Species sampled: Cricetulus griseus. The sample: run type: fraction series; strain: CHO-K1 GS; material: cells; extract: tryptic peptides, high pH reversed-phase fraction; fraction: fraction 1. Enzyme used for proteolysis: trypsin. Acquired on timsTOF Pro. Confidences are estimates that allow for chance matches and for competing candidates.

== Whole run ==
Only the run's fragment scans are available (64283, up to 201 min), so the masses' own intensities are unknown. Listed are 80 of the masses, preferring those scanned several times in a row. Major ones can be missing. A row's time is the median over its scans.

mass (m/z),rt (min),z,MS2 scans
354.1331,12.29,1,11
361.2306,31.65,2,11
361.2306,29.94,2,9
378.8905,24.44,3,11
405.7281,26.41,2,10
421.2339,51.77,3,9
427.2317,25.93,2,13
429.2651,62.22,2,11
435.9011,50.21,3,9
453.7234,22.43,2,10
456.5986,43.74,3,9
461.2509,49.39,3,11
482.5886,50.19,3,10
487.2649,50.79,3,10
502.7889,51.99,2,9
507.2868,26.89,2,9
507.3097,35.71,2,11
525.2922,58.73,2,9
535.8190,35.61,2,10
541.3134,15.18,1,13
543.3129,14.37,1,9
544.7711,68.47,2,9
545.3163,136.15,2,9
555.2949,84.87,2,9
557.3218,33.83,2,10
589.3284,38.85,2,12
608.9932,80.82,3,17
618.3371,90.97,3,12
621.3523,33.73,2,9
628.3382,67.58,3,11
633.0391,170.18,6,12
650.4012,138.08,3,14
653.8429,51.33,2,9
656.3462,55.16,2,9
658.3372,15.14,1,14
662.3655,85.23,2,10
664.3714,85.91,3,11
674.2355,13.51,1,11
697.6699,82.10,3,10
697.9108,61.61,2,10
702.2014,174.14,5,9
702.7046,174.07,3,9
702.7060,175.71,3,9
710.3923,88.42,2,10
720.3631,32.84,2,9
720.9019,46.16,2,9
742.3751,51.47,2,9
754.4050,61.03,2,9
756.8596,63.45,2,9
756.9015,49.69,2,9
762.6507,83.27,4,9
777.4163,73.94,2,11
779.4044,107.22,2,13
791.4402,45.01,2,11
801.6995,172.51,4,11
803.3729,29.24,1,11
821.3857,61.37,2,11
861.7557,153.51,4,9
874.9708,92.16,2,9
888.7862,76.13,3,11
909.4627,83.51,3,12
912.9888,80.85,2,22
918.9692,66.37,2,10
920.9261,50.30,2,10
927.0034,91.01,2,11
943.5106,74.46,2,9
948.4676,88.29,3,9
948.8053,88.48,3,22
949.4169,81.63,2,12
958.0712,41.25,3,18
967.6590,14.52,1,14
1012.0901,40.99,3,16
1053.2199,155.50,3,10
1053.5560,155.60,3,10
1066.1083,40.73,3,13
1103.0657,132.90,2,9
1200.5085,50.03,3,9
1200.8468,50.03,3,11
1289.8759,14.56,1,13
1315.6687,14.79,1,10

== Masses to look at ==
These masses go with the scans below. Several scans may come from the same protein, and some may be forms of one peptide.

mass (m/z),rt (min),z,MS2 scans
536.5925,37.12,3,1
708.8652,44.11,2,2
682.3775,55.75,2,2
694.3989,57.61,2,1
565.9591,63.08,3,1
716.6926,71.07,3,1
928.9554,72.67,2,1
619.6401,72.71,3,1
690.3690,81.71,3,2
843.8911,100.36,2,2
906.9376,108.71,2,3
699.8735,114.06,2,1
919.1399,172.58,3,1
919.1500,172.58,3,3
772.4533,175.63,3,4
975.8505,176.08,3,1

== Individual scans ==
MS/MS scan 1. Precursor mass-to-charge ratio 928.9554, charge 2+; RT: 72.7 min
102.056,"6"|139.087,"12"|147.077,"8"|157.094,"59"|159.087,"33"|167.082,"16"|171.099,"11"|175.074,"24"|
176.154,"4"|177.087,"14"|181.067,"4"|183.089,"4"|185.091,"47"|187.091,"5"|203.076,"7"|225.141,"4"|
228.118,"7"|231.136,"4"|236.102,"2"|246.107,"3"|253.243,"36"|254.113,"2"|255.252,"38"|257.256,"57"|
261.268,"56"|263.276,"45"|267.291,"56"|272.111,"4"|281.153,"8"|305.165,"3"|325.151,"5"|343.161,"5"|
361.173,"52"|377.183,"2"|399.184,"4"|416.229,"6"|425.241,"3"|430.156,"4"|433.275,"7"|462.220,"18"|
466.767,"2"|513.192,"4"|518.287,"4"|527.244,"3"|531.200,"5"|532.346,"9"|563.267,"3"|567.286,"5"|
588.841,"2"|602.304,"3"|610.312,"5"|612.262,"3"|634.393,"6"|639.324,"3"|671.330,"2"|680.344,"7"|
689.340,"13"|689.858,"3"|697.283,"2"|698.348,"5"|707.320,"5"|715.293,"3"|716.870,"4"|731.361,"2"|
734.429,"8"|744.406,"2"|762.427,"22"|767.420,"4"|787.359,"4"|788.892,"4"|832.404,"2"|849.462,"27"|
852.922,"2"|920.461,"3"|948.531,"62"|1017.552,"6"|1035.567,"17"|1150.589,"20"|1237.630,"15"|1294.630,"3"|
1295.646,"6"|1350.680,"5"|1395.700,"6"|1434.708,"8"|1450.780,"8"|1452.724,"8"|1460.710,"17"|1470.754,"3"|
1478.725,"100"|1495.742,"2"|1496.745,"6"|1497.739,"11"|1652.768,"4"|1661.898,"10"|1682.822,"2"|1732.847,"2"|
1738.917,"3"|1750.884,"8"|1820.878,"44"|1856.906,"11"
Ions assigned:
immonium E: 102.056
y2+: 177.087
y3-H2O+: 246.107
y4-H2O+: 343.161
y4+: 361.173
b1+: 433.275
y5+: 462.220
b2+: 532.346
y6+: 563.267
y8+: 707.320
b4+: 762.427
b5+: 849.462
b6+: 948.531
b7-H2O+: 1017.552
b7+: 1035.567
b8+: 1150.589
b9+: 1237.630
b10+: 1294.630
b11+: 1395.700
b12-H2O+: 1478.725
b12+: 1496.745
b12+ iso1: 1497.739
precursor+: 1856.906
Putative peptide: [+304.2071]-QVTESVSDSGTTPSSA
Match confidence: 99%

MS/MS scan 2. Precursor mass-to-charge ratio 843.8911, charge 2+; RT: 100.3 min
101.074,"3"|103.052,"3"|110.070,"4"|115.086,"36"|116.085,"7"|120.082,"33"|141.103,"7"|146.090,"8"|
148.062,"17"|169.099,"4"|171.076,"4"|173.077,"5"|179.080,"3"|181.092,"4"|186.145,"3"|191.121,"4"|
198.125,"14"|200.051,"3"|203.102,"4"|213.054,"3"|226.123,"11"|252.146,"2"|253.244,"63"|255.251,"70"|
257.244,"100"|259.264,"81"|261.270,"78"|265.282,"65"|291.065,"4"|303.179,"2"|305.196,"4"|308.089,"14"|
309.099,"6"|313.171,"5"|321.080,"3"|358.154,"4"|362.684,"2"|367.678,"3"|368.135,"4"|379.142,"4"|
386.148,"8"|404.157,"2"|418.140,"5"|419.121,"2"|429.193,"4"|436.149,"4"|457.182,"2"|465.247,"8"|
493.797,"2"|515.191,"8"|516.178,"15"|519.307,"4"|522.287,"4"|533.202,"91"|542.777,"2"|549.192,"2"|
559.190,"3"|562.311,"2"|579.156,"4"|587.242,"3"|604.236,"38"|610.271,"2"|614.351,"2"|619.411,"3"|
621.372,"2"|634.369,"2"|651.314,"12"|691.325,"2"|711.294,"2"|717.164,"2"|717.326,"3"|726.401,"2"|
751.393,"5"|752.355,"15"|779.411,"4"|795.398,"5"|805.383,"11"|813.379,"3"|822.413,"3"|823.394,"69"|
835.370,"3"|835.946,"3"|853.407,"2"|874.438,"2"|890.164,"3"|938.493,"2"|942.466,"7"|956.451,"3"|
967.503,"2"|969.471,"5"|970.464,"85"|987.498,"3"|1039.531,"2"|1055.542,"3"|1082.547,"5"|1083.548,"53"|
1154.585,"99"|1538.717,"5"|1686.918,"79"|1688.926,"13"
Ions assigned:
immonium F: 120.082
internal AP-CO: 141.103
y1+: 148.062
internal AP: 169.099
y2+: 308.089
internal PQC[+57.0215]: 386.148
y3-H2O+: 418.140
y3-NH3+: 419.121
y3+: 436.149
b1+: 465.247
y4-H2O+: 515.191
y4-NH3+: 516.178
y4+: 533.202
y5+: 604.236
b3+: 651.314
y6+: 717.326
b4+: 752.355
a5+: 795.398
b5-H2O+: 805.383
b5+: 823.394
precursor-NH3++: 835.370
a6+: 942.466
b6+: 970.464
b7+: 1083.548
b8+: 1154.585
Putative peptide: [+304.2071]-C[+57.0215]GETAFIAPQC[+57.0215]E
Match confidence: 99%

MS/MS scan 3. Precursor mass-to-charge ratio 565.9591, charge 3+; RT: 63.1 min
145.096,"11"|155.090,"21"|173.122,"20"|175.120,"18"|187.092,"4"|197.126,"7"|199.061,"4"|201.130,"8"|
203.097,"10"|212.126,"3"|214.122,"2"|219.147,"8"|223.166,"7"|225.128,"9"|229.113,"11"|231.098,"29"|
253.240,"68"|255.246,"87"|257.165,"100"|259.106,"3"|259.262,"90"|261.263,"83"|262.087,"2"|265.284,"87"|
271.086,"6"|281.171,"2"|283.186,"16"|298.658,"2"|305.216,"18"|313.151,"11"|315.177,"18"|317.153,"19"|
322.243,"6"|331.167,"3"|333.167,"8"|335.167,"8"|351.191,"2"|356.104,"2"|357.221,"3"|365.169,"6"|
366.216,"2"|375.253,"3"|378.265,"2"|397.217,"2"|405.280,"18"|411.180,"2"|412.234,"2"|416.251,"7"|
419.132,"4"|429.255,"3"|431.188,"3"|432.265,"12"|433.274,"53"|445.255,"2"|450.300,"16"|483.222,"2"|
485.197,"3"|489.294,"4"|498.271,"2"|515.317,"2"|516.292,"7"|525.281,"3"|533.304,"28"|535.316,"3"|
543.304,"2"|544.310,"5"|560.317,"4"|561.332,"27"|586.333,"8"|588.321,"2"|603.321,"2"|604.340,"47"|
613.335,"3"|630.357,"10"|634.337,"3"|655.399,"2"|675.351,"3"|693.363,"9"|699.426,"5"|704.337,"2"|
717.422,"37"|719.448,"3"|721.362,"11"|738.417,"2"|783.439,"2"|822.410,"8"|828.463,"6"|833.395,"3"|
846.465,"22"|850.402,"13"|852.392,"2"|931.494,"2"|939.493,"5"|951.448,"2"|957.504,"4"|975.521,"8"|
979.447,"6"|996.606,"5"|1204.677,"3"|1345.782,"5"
Ions assigned:
y1+: 175.120
y2-NH3+: 257.165
intact tag: 305.216
y3-H2O+: 357.221
a1+: 405.280
y4+: 432.265
b1+: 433.274
y5+: 533.304
b2-NH3+: 544.310
b2+: 561.332
y6-H2O+: 586.333
y6+: 604.340
a3+: 693.363
y7-H2O+: 699.426
b3-NH3+: 704.337
y7+: 717.422
b3+: 721.362
a4+: 822.410
y8-H2O+: 828.463
y8+: 846.465
b4+: 850.402
a5+: 951.448
y9-H2O+: 957.504
y9+: 975.521
b5+: 979.447
Putative peptide: [+304.2071]-QQC[+57.0215]EELATGTVR
Match confidence: 99%

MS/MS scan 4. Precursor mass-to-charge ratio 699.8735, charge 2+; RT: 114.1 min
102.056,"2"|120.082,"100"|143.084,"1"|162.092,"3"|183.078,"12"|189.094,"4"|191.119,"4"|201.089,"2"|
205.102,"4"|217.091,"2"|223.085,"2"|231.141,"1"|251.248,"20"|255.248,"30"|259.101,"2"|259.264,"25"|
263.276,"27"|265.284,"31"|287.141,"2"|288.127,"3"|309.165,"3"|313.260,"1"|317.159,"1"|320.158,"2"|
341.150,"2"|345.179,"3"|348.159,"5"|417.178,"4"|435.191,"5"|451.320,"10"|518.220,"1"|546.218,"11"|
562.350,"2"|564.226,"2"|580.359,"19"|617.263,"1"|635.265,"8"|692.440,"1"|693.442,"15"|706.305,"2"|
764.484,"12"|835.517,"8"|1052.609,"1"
Ions assigned:
a1+: 102.056
immonium F: 120.082
b2-H2O+: 183.078
b2+: 201.089
a3+: 320.158
b3+: 348.159
b4-H2O+: 417.178
b4+: 435.191
y1+: 451.320
b5-H2O+: 546.218
y2-H2O+: 562.350
b5+: 564.226
y2+: 580.359
b6-H2O+: 617.263
b6+: 635.265
y3+: 693.442
b7+: 706.305
y4+: 764.484
y5+: 835.517
Putative peptide: [+42.0106]-SAFSEAALEK[+304.2071]
Match confidence: 99%

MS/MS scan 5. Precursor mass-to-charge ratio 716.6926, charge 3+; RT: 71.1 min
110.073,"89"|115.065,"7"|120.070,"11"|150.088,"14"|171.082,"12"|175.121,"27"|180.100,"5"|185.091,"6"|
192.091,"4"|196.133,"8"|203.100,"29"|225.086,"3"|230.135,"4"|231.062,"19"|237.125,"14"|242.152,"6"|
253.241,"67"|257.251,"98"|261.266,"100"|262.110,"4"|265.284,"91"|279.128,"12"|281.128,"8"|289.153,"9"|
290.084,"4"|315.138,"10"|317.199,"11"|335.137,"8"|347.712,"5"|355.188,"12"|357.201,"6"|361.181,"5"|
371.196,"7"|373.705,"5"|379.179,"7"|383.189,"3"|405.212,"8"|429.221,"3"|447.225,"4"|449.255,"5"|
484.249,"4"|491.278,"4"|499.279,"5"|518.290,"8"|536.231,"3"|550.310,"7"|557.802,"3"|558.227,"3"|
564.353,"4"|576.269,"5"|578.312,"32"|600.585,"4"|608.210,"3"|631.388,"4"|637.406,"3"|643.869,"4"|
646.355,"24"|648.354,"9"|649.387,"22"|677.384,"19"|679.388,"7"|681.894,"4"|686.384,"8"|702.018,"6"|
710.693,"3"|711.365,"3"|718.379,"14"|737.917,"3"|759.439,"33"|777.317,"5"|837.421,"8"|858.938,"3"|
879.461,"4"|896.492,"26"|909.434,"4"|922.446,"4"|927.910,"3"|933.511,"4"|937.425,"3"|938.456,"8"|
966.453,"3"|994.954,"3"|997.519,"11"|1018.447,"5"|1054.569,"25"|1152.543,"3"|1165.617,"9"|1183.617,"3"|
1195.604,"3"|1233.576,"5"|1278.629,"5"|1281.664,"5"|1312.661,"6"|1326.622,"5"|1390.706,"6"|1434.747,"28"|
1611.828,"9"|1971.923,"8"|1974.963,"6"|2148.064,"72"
Ions assigned:
immonium H: 110.073
y1+: 175.121
y3+: 405.212
b2+: 491.278
y8++: 499.279
y4+: 518.290
a3+: 550.310
b3+: 578.312
y5+: 646.355
a4+: 649.387
b4+: 677.384
precursor-H2O+++: 710.693
y6+: 759.439
b5+: 837.421
y7-NH3+: 879.461
y7+: 896.492
a6+: 938.456
b6+: 966.453
y9+: 1054.569
y10-NH3+: 1165.617
precursor+: 2148.064
Putative peptide: [+304.2071]-EGSVC[+57.0215]EQGTHLQLTER
Match confidence: 99%

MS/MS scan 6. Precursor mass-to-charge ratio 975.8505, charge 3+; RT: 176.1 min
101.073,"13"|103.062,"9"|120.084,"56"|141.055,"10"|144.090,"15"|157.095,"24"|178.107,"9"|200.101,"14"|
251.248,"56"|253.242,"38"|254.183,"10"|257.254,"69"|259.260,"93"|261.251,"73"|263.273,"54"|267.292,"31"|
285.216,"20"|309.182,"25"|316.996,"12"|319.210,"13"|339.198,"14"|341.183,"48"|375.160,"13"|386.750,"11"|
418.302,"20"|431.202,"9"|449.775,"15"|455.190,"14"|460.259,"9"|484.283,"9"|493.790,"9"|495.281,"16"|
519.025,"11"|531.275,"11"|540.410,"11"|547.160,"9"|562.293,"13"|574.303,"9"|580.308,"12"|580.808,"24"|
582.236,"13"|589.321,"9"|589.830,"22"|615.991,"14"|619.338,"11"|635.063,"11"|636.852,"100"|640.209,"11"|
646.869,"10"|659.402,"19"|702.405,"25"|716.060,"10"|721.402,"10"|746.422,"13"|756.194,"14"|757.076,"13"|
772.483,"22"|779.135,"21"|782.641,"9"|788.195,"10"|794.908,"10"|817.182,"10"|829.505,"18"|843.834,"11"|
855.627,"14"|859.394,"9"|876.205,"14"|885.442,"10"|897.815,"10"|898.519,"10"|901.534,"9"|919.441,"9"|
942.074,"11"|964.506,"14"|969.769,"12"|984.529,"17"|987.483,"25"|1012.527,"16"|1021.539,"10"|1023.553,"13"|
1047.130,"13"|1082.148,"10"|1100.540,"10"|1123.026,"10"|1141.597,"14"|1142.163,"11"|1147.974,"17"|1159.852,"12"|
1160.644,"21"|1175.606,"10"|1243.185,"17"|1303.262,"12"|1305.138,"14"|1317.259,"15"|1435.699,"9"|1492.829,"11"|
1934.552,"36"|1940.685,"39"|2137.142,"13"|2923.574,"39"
Ions assigned:
b1+: 418.302
b4+: 659.402
b5+: 772.483
b6+: 829.505
y14+: 1435.699
Putative peptide: [+304.2071]-LPSGLGC[+57.0215]STILSPEGSAQFAAQIFGL
Match confidence: 60%

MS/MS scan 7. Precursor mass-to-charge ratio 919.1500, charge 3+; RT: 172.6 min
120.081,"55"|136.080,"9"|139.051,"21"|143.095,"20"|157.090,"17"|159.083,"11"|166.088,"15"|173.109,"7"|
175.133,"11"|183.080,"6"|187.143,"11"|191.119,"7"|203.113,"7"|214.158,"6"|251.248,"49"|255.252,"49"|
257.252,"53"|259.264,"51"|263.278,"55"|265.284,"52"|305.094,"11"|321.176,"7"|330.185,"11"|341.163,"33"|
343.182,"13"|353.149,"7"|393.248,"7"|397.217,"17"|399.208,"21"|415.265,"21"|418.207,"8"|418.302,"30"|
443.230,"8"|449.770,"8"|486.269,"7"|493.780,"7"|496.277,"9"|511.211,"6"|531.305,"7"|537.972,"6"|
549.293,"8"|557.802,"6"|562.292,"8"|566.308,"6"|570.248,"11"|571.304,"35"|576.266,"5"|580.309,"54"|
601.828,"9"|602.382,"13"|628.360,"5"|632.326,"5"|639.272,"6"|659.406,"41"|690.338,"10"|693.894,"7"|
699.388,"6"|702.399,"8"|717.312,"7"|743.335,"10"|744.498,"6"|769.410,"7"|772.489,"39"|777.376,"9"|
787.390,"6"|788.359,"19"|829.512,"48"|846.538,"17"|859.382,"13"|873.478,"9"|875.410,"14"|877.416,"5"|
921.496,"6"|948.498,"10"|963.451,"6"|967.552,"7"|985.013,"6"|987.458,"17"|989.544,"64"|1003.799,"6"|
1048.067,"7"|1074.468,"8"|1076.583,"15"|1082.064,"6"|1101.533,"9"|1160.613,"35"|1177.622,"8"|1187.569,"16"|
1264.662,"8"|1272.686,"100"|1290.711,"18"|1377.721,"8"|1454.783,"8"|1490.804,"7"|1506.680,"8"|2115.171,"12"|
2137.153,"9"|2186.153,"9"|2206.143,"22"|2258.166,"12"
Ions assigned:
immonium F: 120.081
y1+: 166.088
internal GC[+57.0215]S: 305.094
internal AQFA: 418.207
b1+: 418.302
y5+: 549.293
b3+: 602.382
b4+: 659.406
a5+: 744.498
b5+: 772.489
b6+: 829.512
b7+: 989.544
b8+: 1076.583
b9+: 1177.622
b10-H2O+: 1272.686
b10+: 1290.711
b12+: 1490.804
Putative peptide: [+304.2071]-LPSGLGC[+57.0215]STILSPEGSAQFAAQIF
Match confidence: 99%

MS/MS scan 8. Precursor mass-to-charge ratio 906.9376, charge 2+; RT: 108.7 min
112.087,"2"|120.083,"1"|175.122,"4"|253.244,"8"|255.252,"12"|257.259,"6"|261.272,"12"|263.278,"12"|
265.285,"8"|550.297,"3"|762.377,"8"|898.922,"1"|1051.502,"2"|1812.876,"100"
Ions assigned:
immonium R-NH3: 112.087
immonium F: 120.083
y1+: 175.122
y4+: 550.297
y6+: 762.377
b7+: 1051.502
precursor+: 1812.876
Putative peptide: [+304.2071]-LSADNMDPDFVER
Match confidence: 90%

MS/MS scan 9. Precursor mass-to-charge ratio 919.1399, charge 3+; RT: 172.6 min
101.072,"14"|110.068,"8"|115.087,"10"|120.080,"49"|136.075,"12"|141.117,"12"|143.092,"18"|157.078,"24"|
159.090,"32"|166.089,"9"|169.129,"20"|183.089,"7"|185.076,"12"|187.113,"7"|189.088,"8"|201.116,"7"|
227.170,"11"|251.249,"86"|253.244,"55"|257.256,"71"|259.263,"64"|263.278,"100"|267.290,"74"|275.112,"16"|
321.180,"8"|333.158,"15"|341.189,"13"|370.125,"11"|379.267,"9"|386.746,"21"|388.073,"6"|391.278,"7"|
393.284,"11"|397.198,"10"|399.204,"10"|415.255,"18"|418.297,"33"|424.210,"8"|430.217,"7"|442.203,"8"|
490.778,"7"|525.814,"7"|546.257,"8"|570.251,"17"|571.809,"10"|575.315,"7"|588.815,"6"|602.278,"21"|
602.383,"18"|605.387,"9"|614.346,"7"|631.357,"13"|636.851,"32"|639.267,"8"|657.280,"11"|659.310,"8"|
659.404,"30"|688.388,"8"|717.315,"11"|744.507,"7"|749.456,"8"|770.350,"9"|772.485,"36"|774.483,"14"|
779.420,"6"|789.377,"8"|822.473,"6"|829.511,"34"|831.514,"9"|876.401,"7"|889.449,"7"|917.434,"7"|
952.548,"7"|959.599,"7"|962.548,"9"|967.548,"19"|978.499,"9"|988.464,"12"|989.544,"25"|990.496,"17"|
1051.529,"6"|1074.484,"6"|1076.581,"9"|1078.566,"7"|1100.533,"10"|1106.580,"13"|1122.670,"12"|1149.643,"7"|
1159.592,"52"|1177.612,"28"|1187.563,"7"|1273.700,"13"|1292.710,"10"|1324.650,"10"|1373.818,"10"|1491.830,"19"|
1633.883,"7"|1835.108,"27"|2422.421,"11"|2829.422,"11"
Same precursor as scan 7 and at about the same time. The peaks in common include scan 7's b3+, b4+, b5+, b6+, b7+, b8+, b9+ and y1+.
Ions assigned:
immonium Q: 101.072
immonium F: 120.080
y1+: 166.089
b1+: 418.297
b3+: 602.383
b4+: 659.404
b5+: 772.485
b6+: 829.511
b7+: 989.544
b8+: 1076.581
b9-H2O+: 1159.592
b9+: 1177.612
Putative peptide: [+304.2071]-LPSGLGC[+57.0215]STILSPEGSAQFAAQIF
Match confidence: 90%

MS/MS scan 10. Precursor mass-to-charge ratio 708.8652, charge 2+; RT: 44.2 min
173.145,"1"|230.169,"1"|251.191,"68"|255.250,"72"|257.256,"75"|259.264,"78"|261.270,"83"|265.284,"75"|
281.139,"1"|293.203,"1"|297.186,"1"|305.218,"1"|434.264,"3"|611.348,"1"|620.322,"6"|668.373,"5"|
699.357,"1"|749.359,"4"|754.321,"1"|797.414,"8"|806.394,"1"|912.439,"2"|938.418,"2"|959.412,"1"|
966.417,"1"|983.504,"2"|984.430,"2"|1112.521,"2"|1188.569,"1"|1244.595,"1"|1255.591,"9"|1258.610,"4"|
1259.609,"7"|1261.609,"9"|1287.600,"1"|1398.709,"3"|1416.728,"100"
Ions assigned:
b1+: 434.264
y2+: 611.348
b3+: 620.322
y3+: 668.373
b4+: 749.359
y4+: 797.414
b5+: 806.394
y5+: 912.439
a6+: 938.418
b6+: 966.417
precursor+: 1416.728
Putative peptide: [+304.2071]-EADEGC[+57.0215]K[+304.2071]
Match confidence: 90%

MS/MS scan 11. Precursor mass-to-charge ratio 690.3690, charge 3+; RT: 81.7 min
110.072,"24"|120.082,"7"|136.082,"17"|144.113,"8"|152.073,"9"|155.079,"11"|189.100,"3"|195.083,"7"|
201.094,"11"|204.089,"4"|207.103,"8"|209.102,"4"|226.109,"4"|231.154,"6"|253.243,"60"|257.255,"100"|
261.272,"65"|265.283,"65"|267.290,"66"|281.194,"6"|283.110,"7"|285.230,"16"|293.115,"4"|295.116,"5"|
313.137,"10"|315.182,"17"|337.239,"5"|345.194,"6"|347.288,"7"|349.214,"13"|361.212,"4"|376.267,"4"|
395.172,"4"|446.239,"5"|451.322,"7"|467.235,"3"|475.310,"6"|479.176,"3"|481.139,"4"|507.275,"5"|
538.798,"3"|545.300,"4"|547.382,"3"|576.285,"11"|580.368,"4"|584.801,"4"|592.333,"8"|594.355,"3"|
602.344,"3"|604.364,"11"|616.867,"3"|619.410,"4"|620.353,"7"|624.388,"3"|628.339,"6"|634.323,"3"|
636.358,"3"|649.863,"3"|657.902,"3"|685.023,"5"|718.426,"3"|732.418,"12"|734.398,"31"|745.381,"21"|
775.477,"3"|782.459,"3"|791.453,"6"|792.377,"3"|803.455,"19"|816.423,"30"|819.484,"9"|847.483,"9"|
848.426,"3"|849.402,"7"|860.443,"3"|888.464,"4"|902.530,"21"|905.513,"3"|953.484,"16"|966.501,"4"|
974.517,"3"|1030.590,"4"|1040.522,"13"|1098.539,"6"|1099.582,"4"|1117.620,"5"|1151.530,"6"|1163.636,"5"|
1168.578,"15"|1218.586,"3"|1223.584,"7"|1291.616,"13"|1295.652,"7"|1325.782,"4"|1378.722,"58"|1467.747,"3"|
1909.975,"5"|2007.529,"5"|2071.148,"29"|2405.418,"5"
Ions assigned:
y1+: 451.322
b2+: 507.275
y2+: 580.368
b3-H2O+: 602.344
b3+: 620.353
b4+: 734.398
a5+: 819.484
b5+: 847.483
y5+: 966.501
Putative peptide: [+304.2071]-SDLNLQQQEEEK[+304.2071]
Match confidence: 90%
Likely interfering peptide: [+304.2071]-GIEQAVQSHAVAEEAAR [z=3] - b3+ 604.364, b4+ 732.418, y7+ 745.381, b5+ 803.455, y8+ 816.423, b6+ 902.530, y9+ 953.484, b7+ 1030.590, b8+ 1117.620

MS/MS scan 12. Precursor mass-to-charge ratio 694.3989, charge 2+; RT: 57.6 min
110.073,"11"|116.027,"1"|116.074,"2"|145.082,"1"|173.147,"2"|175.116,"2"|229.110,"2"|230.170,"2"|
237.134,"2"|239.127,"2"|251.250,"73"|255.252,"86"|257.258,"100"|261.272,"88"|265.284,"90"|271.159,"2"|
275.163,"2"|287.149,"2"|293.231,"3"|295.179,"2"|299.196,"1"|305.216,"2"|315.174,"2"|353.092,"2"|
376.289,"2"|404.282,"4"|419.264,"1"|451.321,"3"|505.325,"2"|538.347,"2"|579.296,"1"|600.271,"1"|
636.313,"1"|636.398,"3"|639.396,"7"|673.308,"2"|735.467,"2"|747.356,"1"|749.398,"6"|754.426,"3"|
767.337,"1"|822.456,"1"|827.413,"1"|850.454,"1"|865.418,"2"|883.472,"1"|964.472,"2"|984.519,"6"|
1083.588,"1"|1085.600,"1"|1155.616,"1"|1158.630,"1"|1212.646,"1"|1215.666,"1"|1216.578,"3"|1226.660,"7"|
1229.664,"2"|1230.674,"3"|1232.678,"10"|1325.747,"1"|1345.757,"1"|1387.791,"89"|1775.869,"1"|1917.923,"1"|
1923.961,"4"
Ions assigned:
intact tag: 305.216
a1+: 376.289
b1+: 404.282
y1+: 451.321
b2+: 505.325
y2+: 538.347
y3+: 639.396
b4+: 749.398
y4+: 754.426
a5+: 822.456
b5+: 850.454
y5+: 883.472
y6+: 984.519
precursor+: 1387.791
Putative peptide: [+304.2071]-VTEDTSK[+304.2071]
Match confidence: 90%

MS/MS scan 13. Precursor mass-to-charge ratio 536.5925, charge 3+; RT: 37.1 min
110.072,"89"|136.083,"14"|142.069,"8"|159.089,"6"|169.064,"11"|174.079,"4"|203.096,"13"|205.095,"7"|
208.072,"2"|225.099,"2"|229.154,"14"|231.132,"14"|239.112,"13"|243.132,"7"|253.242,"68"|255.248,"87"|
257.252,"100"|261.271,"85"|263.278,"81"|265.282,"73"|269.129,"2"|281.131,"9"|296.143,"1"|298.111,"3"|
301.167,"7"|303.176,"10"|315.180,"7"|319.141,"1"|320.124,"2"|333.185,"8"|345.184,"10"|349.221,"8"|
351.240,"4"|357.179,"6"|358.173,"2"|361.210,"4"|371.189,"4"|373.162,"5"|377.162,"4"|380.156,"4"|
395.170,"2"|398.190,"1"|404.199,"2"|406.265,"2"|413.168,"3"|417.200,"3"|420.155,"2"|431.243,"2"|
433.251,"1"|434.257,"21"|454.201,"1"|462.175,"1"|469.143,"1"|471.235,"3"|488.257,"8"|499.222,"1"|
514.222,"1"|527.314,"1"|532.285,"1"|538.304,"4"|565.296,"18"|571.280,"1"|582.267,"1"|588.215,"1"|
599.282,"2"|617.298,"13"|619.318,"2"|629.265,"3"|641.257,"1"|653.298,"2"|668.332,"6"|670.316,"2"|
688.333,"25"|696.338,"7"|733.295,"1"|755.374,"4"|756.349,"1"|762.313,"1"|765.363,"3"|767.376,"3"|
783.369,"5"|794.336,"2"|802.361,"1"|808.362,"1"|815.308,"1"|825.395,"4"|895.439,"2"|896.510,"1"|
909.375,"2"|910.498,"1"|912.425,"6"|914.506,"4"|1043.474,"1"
Ions assigned:
immonium H: 110.072
y2+: 303.176
internal HAEG: 395.170
y7-H2O++: 404.199
a1+: 406.265
b1+: 434.257
y4-NH3+: 471.235
y4+: 488.257
b2+: 565.296
y5+: 617.298
b9++: 653.298
y6+: 688.333
b3+: 696.338
a4+: 755.374
b4-H2O+: 765.363
b4+: 783.369
y7-NH3+: 808.362
y7+: 825.395
y8+: 912.425
y9+: 1043.474
Putative peptide: [+304.2071]-EMMSHAEGQQR
Match confidence: 99%

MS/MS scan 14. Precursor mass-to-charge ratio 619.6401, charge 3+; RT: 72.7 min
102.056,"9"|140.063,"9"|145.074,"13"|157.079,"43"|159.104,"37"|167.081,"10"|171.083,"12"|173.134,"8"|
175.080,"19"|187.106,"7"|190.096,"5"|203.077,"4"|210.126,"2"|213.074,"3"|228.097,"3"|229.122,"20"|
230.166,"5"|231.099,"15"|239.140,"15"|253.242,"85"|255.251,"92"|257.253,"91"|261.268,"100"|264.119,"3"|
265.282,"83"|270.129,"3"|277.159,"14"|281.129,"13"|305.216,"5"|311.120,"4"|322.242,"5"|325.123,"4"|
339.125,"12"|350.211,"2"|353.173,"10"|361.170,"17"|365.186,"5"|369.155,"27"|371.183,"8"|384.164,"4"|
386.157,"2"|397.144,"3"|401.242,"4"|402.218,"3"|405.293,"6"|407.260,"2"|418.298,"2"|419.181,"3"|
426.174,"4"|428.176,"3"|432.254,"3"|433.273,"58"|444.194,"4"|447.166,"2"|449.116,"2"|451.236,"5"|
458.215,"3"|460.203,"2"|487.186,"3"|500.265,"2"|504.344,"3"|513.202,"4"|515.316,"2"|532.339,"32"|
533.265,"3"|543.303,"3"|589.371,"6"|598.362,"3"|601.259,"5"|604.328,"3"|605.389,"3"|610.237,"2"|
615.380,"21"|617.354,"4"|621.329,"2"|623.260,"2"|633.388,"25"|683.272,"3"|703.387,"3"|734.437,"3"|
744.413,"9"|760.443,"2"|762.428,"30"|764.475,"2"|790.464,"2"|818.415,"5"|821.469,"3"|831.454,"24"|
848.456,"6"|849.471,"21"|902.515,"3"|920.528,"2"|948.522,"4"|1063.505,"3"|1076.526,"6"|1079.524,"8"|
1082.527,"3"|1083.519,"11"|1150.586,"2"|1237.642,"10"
Same neutral mass as scan 1, in a different charge state and at about the same time. Shared peaks include scan 1's b1+, b2+, b4+, b5+, b6+, b8+ and y4+.
Ions assigned:
immonium E: 102.056
y3+: 264.119
intact tag: 305.216
y4+: 361.170
b1+: 433.273
a2+: 504.344
b2-NH3+: 515.316
b2+: 532.339
a3+: 605.389
b3-H2O+: 615.380
b3+: 633.388
a4+: 734.437
b4-H2O+: 744.413
b4+: 762.428
a5+: 821.469
b5-H2O+: 831.454
b5+: 849.471
a6+: 920.528
b6+: 948.522
b8+: 1150.586
Putative peptide: [+304.2071]-QVTESVSDSGTTPSSA
Match confidence: 99%

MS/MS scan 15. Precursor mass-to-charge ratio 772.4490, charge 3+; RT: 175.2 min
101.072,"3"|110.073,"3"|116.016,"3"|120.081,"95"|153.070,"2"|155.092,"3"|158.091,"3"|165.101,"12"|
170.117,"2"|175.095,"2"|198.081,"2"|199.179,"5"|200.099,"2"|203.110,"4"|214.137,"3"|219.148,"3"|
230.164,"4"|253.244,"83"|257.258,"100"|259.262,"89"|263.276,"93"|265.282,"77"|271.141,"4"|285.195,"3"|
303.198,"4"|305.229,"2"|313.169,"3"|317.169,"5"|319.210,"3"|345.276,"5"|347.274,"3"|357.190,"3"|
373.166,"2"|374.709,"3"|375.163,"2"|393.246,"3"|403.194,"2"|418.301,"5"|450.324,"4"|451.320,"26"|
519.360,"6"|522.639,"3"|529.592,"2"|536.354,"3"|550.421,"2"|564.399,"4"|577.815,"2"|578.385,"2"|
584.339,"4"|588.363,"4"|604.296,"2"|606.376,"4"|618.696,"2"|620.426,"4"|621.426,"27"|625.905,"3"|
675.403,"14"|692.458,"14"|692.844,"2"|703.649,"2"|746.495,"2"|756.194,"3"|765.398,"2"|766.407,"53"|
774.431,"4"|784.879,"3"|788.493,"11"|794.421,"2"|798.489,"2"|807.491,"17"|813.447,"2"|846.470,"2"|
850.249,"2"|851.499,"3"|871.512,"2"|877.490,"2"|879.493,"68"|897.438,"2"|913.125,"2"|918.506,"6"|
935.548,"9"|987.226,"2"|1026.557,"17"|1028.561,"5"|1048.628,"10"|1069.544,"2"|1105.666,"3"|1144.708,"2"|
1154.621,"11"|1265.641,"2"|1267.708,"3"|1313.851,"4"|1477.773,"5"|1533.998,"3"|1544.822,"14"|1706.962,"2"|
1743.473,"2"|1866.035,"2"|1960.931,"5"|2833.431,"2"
Ions assigned:
immonium Q: 101.072
immonium F: 120.081
b1+: 418.301
y1+: 451.320
y2+: 564.399
a3+: 578.385
b3-H2O+: 588.363
b3+: 606.376
y3+: 621.426
y4+: 692.458
b4+: 766.407
y5+: 807.491
y12-H2O++: 846.470
a5+: 851.499
b5+: 879.493
y6-NH3+: 918.506
y6+: 935.548
b6+: 1026.557
y7+: 1048.628
y8-NH3+: 1144.708
b7+: 1154.621
b8+: 1267.708
Putative peptide: [+304.2071]-ITSC[+57.0215]IFQLLQDAGIK[+304.2071]
Match confidence: 99%

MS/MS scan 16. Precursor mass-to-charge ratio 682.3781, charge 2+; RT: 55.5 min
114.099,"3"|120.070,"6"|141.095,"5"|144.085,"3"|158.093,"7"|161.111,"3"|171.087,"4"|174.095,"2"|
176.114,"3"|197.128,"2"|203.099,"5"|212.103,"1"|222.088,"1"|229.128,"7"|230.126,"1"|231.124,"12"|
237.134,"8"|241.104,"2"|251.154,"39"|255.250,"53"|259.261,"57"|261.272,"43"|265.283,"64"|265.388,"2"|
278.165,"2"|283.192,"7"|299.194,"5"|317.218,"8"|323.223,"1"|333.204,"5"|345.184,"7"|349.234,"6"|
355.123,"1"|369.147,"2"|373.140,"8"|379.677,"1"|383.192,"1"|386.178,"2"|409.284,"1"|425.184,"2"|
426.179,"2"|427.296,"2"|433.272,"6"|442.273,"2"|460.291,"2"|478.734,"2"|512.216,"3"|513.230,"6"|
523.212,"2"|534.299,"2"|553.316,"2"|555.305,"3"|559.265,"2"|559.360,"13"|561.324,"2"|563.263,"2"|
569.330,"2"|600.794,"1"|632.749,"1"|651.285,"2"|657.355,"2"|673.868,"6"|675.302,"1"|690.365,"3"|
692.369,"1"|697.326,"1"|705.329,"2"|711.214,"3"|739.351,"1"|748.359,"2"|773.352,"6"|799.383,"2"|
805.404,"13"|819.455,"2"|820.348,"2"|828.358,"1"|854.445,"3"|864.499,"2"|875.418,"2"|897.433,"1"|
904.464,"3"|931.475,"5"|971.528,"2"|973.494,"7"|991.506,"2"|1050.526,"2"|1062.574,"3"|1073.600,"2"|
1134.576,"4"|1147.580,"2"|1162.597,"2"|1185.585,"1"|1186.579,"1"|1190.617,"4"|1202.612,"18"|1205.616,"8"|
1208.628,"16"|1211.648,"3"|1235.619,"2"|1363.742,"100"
Ions assigned:
y1-NH3+: 158.093
b1+: 433.272
y4-H2O+: 442.273
y4+: 460.291
y5+: 559.360
b2+: 561.324
y6-NH3+: 657.355
precursor-NH3++: 673.868
b3+: 690.365
b4+: 805.404
b5+: 904.464
y8+: 931.475
b6-H2O+: 973.494
b6+: 991.506
precursor+: 1363.742
Putative peptide: [+304.2071]-QQEDVSVVR
Match confidence: 90%

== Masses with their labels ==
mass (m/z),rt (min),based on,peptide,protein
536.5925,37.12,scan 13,[+304.2071]-EMMSHAEGQQR,a variant or close relative of Oxysterol-binding protein (G3GSN1)
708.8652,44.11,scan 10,[+304.2071]-EADEGC[+57.0215]K[+304.2071],Rprd1b
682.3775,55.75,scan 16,[+304.2071]-QQEDVSVVR,Bridge-like lipid transfer protein family member 2 (A0A8C2LIJ5)
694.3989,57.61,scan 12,[+304.2071]-VTEDTSK[+304.2071],Tap2
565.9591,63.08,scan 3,[+304.2071]-QQC[+57.0215]EELATGTVR,Oxysterol-binding protein (G3GSN1)
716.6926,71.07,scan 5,[+304.2071]-EGSVC[+57.0215]EQGTHLQLTER,Tap2
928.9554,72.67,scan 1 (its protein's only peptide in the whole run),[+304.2071]-QVTESVSDSGTTPSSA,Cuta (rests on one peptide)
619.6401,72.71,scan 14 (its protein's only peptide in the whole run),[+304.2071]-QVTESVSDSGTTPSSA,Cuta (rests on one peptide)
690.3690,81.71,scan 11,[+304.2071]-SDLNLQQQEEEK[+304.2071],Bridge-like lipid transfer protein family member 2 (A0A8C2LIJ5)
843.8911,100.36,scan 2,[+304.2071]-C[+57.0215]GETAFIAPQC[+57.0215]E,PAICS
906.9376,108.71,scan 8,[+304.2071]-LSADNMDPDFVER,Oxysterol-binding protein (G3GSN1)
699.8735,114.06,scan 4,[+42.0106]-SAFSEAALEK[+304.2071],a variant or close relative of Rprd1b
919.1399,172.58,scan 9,[+304.2071]-LPSGLGC[+57.0215]STILSPEGSAQFAAQIF,PAICS
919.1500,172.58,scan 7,[+304.2071]-LPSGLGC[+57.0215]STILSPEGSAQFAAQIF,PAICS
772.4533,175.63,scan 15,[+304.2071]-ITSC[+57.0215]IFQLLQDAGIK[+304.2071],PAICS
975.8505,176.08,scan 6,[+304.2071]-LPSGLGC[+57.0215]STILSPEGSAQFAAQIFGL (uncertain),"PAICS, if the peptide is right"

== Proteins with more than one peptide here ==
- Scans 2, 7, 9 and 15: 3 peptides of Bifunctional phosphoribosylaminoimidazole carboxylase/phosphoribosylaminoimidazole succinocarboxamide synthetase (PAICS, M1RNR0). These scans cover residues 60-74, 81-92 and 368-391 of its 425 residues. Scan 6 may belong here too.
- Scans 3, 8 and 13: 3 peptides of Oxysterol-binding protein (I79_000648, G3GSN1) or of its close relatives.
- Scans 4 and 10: 2 peptides of Regulation of nuclear pre-mRNA domain-containing protein (Rprd1b, G3GXY4) or of its close relatives.
- Scans 5 and 12: 2 peptides of Antigen peptide transporter 1 (Tap2, G3HQS9). These scans cover residues 264-270 and 693-708 of its 725 residues.
- Scans 11 and 16: 2 peptides of Bridge-like lipid transfer protein family member 2 (LOC100761624, A0A8C2LIJ5). These scans cover residues 1899-1907 and 2199-2210 of its 2234 residues.